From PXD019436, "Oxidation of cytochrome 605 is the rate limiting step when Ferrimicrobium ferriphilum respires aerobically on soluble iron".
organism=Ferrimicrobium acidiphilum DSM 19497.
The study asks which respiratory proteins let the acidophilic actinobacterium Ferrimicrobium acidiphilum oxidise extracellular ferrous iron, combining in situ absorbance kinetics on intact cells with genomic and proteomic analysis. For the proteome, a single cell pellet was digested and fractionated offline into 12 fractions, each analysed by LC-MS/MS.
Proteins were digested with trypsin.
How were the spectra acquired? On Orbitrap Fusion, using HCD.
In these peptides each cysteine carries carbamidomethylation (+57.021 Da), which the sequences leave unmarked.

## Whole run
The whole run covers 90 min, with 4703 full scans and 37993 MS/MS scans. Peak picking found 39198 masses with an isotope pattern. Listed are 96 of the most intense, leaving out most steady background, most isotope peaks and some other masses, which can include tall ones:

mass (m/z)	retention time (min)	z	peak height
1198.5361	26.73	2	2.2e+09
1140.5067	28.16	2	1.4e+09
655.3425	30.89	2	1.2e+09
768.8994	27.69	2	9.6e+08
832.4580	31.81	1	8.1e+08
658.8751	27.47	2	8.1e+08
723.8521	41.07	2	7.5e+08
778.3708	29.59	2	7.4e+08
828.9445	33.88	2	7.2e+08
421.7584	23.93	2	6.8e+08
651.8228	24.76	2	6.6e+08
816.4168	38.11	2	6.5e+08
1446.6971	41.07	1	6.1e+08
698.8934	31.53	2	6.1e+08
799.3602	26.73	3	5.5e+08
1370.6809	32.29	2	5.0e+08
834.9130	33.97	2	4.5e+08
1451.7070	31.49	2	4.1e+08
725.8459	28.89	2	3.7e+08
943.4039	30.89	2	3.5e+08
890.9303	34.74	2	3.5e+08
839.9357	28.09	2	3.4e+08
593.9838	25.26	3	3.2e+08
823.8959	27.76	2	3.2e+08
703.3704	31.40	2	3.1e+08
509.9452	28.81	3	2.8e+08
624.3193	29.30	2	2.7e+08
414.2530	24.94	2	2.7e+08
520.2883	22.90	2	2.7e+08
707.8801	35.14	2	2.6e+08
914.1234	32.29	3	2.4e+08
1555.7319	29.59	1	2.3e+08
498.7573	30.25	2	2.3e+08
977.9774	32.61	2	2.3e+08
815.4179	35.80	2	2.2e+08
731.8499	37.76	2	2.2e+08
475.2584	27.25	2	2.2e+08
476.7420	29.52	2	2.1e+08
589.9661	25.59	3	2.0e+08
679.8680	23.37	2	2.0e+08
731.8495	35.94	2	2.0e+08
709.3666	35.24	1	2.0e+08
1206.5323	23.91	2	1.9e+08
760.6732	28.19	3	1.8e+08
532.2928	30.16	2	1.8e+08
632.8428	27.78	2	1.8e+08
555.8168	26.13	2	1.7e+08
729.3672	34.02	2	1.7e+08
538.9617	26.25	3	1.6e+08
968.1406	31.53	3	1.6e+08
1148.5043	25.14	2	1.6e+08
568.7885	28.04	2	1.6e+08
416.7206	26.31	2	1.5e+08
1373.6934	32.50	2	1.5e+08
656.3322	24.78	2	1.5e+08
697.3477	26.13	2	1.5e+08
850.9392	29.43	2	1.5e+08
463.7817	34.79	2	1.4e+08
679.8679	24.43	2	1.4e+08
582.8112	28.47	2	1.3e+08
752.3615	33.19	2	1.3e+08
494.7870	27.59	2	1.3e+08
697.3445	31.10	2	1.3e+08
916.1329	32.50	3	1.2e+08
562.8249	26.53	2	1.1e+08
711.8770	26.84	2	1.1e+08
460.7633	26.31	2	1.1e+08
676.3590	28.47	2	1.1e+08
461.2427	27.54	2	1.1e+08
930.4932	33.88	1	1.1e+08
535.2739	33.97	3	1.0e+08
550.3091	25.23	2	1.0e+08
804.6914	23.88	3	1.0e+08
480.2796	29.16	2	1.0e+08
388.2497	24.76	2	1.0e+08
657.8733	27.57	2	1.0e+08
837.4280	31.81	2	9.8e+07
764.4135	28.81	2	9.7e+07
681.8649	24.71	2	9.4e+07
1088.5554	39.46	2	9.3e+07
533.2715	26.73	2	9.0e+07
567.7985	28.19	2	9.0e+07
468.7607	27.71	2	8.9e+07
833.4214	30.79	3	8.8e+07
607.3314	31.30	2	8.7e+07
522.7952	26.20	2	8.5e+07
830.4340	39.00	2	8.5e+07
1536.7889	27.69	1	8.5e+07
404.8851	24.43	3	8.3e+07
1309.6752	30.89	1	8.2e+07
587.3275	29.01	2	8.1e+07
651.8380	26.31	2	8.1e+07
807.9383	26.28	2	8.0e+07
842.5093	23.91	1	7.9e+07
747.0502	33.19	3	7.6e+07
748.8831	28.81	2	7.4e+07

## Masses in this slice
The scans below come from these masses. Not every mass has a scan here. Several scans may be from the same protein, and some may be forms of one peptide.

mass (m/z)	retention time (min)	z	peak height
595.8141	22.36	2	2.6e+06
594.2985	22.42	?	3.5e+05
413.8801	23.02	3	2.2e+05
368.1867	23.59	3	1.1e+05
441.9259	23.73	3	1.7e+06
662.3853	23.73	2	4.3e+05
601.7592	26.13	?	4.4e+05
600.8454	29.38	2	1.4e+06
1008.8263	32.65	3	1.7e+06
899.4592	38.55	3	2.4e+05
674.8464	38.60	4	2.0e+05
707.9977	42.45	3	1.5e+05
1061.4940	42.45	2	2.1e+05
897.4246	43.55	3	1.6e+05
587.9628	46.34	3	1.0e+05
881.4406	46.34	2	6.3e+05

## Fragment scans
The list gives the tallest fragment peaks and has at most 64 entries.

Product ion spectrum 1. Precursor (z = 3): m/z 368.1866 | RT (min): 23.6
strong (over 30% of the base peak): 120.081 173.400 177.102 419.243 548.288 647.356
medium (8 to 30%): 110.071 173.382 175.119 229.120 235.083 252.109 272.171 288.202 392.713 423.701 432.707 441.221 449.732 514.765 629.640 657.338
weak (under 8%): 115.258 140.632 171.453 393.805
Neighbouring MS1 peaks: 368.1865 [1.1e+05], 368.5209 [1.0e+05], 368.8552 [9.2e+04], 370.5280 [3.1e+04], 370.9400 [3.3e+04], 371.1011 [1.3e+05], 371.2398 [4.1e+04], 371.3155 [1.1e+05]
Putative peptide: GFNHVEMIR
How sure: 0.99
Source protein: Short-chain-fatty-acid--CoA ligase (fadK2, A0A0D8FR44)
Peak labels: immonium H (110.071); immonium F (120.081); y(1) (175.119); a(2) (177.102); int(VE) (229.120); int(NH) (252.109); y(2) (288.202); y(6)^2+ (392.713); y(3) (419.243); y(7)-17^2+ (441.221); y(7)^2+ (449.732); y(4) (548.288); y(5) (647.356)

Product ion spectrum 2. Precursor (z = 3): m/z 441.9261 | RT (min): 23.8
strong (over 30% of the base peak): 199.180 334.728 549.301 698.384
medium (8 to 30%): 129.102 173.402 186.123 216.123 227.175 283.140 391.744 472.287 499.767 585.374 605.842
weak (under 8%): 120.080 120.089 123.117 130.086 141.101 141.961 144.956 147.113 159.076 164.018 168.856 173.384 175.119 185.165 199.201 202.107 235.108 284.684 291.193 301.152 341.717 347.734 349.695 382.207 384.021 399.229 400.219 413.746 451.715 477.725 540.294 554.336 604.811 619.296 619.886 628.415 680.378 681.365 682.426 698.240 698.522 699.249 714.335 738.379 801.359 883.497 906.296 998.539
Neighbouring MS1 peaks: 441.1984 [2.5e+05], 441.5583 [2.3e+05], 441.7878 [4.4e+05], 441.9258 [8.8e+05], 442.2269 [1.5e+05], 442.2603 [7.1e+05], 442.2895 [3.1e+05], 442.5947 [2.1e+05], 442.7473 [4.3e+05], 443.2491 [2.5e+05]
Putative peptide: LLVDGKPEPISR
How sure: 0.99
Source protein: Chromosome partition protein Smc (smc3, A0A0D8FR47)
Peak labels: y(1) (175.119); int(GK) (186.123); a(2) (199.180); b(2) (227.175); int(DGK) (301.152); y(6)^2+ (349.695); int(VDGK) (400.219); y(7)^2+ (413.746); y(4) (472.287); y(9)^2+ (499.767); y(10)-18^2+ (540.294); y(10)^2+ (549.301); y(11)^2+ (605.842); y(6)-18 (680.378); y(6) (698.384); y(8) (883.497)

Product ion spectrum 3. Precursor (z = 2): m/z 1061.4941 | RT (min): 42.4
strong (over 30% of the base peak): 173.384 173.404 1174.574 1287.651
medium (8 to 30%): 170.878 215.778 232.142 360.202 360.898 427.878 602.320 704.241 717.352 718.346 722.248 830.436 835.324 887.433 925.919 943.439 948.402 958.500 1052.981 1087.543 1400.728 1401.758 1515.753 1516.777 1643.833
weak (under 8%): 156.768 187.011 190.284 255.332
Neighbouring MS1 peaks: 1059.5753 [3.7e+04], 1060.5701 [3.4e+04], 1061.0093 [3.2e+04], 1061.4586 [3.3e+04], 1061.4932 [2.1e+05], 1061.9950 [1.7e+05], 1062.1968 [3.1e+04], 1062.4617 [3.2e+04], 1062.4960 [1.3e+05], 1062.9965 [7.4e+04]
Putative peptide: SMMEGADLLSEQIDELQGR
How sure: 0.99
Source protein: Chromosome partition protein Smc (smc3, A0A0D8FR47)
Peak labels: y(2) (232.142); y(3) (360.202); y(5) (602.320); b(7)-18 (704.241); y(6) (717.352); b(7) (722.248); y(7) (830.436); b(8) (835.324); y(17)-18^2+ (943.439); b(9) (948.402); y(8) (958.500); p-17^2+ (1052.981); y(9) (1087.543); y(10) (1174.574); y(11) (1287.651); y(12) (1400.728); y(13) (1515.753); y(15) (1643.833)

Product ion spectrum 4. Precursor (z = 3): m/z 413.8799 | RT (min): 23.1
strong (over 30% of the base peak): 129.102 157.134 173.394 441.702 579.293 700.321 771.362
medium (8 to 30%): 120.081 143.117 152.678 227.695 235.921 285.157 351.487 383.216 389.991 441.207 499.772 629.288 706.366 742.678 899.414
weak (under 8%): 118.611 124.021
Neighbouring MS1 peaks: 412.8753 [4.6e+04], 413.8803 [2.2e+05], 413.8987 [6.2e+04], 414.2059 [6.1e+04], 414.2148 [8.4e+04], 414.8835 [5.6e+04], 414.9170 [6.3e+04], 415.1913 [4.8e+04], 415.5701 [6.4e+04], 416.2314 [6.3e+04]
Putative peptide: ALGVQAAMDHAR
How sure: 0.90
Source protein: Chromosome partition protein Smc (smc3, A0A0D8FR47)
Peak labels: a(2) (157.134); int(GVQ) (285.157); y(3) (383.216); y(8)-18^2+ (441.207); y(8)-17^2+ (441.702); y(5) (629.288); y(6) (700.321); y(7) (771.362); y(8) (899.414)

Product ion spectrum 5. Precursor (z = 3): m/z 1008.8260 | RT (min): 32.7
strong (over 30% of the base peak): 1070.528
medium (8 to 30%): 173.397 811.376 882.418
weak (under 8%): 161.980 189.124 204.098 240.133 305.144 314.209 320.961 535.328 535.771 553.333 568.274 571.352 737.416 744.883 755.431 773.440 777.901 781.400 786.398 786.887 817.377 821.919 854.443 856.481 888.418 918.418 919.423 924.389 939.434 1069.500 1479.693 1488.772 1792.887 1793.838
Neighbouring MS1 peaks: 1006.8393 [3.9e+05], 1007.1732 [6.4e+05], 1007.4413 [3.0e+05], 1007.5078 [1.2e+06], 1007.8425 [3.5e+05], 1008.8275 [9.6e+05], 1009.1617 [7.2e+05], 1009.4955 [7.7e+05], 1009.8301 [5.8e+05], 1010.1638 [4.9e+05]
Putative peptide: none found

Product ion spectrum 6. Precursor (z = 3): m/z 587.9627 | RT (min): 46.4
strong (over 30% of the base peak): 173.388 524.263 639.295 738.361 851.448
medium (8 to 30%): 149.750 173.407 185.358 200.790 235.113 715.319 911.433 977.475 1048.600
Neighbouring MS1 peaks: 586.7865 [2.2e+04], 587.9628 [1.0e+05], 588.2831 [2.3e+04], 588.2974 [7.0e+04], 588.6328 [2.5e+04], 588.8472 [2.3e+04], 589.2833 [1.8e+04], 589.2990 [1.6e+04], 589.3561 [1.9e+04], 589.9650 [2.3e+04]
Putative peptide: EDEIIDPVIVDFMAR
How sure: 0.90
Source protein: YecA family protein (FEAC_00450, A0A0D8FXV6)
Peak labels: y(4) (524.263); y(5) (639.295); b(6) (715.319); y(6) (738.361); y(7) (851.448); b(8) (911.433)

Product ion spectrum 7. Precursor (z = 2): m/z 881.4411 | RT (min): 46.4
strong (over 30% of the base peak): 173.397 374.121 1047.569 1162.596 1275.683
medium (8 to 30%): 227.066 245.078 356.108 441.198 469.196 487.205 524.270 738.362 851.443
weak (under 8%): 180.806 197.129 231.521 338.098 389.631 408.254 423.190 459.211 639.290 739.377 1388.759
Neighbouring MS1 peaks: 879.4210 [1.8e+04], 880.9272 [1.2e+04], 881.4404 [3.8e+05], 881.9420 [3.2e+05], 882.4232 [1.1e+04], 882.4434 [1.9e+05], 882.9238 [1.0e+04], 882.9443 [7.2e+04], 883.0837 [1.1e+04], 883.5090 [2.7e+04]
The same neutral mass as scan 6, at another charge and at about the same time. The peaks in common include that scan's y(4), y(5), y(6) and y(7).
Putative peptide: EDEIIDPVIVDFMAR
How sure: 0.99
Source protein: YecA family protein (FEAC_00450, A0A0D8FXV6)
Peak labels: int(PV) (197.129); b(2)-18 (227.066); b(2) (245.078); b(3)-18 (356.108); b(3) (374.121); a(4) (459.211); b(4)-18 (469.196); b(4) (487.205); y(4) (524.270); y(5) (639.290); y(6) (738.362); y(7) (851.443); y(9) (1047.569); y(10) (1162.596); y(11) (1275.683); y(12) (1388.759)

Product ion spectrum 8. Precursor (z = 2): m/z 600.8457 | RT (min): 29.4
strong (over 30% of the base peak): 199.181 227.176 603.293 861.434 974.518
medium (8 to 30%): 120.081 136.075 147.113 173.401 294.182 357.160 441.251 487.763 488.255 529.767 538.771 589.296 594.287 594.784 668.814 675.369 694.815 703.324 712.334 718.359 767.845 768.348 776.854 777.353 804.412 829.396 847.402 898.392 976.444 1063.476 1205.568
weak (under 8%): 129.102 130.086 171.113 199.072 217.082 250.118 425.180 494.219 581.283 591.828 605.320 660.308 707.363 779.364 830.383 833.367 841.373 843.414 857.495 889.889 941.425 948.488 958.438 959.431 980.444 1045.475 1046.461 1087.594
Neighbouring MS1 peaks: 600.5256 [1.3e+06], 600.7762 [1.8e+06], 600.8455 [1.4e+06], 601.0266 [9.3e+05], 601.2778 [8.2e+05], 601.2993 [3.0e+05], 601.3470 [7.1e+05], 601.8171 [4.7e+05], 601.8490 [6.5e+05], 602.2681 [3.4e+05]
Putative peptide: LLIGEGSAELAK
How sure: 0.99
Source protein: Chromosome partition protein Smc (smc3, A0A0D8FR47)
Peak labels: y(1)-18 (129.102); y(1)-17 (130.086); y(1) (147.113); a(2) (199.181); b(2) (227.176); y(10)^2+ (487.763); y(7) (675.369); y(8) (804.412); y(9) (861.434); y(10) (974.518); y(11) (1087.594)
Looks chimeric with: CPVHERPVTEMSEENYFFK [z=4] - y(2) (294.182); b(3) (357.160); y(3) (441.251); b(4) (494.219); y(5) (718.359); b(6) (779.364); y(6) (847.402); y(7) (976.444); y(8) (1063.476); b(10) (1205.568)

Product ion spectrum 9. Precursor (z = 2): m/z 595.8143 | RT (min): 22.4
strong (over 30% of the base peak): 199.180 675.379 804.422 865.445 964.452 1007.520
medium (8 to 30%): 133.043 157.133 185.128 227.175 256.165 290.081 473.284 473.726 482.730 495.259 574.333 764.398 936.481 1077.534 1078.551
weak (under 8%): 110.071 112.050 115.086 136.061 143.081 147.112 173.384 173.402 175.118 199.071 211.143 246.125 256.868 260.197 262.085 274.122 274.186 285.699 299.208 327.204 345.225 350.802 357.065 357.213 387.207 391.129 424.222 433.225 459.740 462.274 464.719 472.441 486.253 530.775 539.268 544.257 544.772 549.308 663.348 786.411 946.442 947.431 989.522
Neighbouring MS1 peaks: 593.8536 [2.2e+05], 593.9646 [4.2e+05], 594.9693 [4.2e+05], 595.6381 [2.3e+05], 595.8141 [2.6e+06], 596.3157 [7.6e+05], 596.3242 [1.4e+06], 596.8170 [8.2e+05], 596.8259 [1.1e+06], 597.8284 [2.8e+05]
Putative peptide: LLCETTQAVR
How sure: 0.99
Source protein: NADPH dehydrogenase (namA, A0A0D8FYZ3)
Peak labels: immonium C(cam) (133.043); y(1) (175.118); a(2) (199.180); b(2) (227.175); int(LC-28) (246.125); int(CE-28) (262.085); int(LC) (274.122); y(2) (274.186); int(CE) (290.081); y(3) (345.225); b(3) (387.207); int(CET) (391.129); y(4) (473.284); y(8)-18^2+ (473.726); y(8)^2+ (482.730); y(9)^2+ (539.268); y(5) (574.333); y(6) (675.379); y(7)-18 (786.411); y(7) (804.422); y(8)-18 (946.442); y(8)-17 (947.431); y(8) (964.452); y(9) (1077.534)
Looks chimeric with: LAAATTNSAMIK [z=2] - y(1) (147.112); b(2) (185.128); b(3) (256.165); y(2) (260.197); b(4) (327.204); y(4) (462.274); y(5) (549.308); y(6) (663.348); y(7) (764.398); y(8) (865.445); y(9) (936.481); y(10) (1007.520); y(11) (1078.551)

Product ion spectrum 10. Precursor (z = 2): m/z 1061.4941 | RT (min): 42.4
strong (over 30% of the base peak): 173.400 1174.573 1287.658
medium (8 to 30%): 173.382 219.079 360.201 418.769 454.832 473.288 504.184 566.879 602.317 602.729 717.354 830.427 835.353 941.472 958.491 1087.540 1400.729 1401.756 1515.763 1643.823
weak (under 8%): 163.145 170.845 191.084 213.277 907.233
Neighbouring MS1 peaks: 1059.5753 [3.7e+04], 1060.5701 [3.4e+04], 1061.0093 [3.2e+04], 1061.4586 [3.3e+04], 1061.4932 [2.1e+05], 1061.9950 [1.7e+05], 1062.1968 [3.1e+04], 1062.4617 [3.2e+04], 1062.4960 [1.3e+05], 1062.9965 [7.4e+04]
The same precursor as scan 3 and at about the same time. Shared peaks include scan 3's y(7), y(8), y(9), y(10), y(11), y(12), y(13) and y(15).
Putative peptide: SMMEGADLLSEQIDELQGR
How sure: 0.99
Source protein: Chromosome partition protein Smc (smc3, A0A0D8FR47)
Peak labels: a(2) (191.084); b(2) (219.079); y(3) (360.201); y(4) (473.288); y(5) (602.317); y(6) (717.354); y(7) (830.427); y(8)-17 (941.472); y(8) (958.491); y(9) (1087.540); y(10) (1174.573); y(11) (1287.658); y(12) (1400.729); y(13) (1515.763); y(15) (1643.823)

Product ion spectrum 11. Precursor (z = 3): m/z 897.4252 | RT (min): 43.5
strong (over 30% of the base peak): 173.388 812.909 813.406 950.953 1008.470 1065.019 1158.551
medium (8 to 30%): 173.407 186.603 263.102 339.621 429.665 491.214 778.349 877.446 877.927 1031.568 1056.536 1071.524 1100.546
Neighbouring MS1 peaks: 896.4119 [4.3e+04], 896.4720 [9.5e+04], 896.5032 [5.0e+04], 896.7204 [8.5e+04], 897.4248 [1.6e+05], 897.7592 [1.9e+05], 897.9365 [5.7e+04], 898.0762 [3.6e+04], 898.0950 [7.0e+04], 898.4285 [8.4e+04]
Putative peptide: FDLDALDFEPEINDPLADAERER
How sure: 0.90
Source protein: Protein GrpE (grpE, A0A0D8FVC0)
Peak labels: b(2) (263.102); b(4) (491.214); y(14)^2+ (812.909); y(14)^2+ iso1 (813.406); y(16)^2+ (950.953); y(17)^2+ (1008.470); y(9) (1056.536); y(18)^2+ (1065.019); y(19)^2+ (1100.546)

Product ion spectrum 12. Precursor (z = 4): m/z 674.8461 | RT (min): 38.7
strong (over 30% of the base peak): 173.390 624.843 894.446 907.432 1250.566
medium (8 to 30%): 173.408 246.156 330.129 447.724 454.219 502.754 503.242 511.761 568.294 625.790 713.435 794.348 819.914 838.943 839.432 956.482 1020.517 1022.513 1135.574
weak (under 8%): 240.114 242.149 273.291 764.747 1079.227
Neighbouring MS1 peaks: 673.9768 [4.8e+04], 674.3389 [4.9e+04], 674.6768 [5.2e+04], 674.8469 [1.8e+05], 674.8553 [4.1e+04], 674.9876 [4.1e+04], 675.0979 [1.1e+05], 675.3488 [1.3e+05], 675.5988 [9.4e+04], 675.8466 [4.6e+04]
Putative peptide: ANHELNDLIDDVVIIQPEVHADAR
How sure: 0.90
Source protein: dTDP-4-dehydrorhamnose 3,5-epimerase (rmlC, A0A0D8FYZ9)
Peak labels: int(IQ) (242.149); y(2) (246.156); int(DDV) (330.129); y(8)^2+ (447.724); b(8)^2+ (454.219); y(9)-18^2+ (502.754); y(9)-17^2+ (503.242); y(9)^2+ (511.761); y(10)^2+ (568.294); y(11)^2+ (624.843); b(11)^2+ (625.790); b(7) (794.348); y(15)^2+ (838.943); y(8) (894.446); b(8) (907.432); b(9) (1020.517); y(9) (1022.513); y(10) (1135.574); b(11) (1250.566)

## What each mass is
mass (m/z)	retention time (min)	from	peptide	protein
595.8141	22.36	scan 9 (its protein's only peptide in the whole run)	LLCETTQAVR	namA (rests on one peptide)
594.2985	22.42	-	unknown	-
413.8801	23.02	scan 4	ALGVQAAMDHAR	smc3
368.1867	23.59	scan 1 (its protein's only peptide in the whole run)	GFNHVEMIR	fadK2 (rests on one peptide)
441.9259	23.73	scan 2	LLVDGKPEPISR	smc3
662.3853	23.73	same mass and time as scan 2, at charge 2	LLVDGKPEPISR	smc3
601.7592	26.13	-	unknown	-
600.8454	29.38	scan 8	LLIGEGSAELAK	smc3
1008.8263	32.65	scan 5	unknown	-
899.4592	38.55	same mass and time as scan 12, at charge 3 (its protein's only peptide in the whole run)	ANHELNDLIDDVVIIQPEVHADAR	rmlC (rests on one peptide)
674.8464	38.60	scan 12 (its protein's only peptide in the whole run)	ANHELNDLIDDVVIIQPEVHADAR	rmlC (rests on one peptide)
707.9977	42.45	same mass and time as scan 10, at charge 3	SMMEGADLLSEQIDELQGR	smc3
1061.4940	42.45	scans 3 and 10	SMMEGADLLSEQIDELQGR	smc3
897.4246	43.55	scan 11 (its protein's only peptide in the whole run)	FDLDALDFEPEINDPLADAERER	grpE (rests on one peptide)
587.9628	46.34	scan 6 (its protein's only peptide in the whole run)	EDEIIDPVIVDFMAR	YecA family protein (A0A0D8FXV6) (rests on one peptide)
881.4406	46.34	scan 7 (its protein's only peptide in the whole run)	EDEIIDPVIVDFMAR	YecA family protein (A0A0D8FXV6) (rests on one peptide)

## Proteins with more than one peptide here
- Scans 2, 3, 4, 8 and 10: 4 peptides of Chromosome partition protein Smc (smc3, A0A0D8FR47). These scans cover residues 148-159, 374-392, 396-407 and 436-447 of its 883 residues.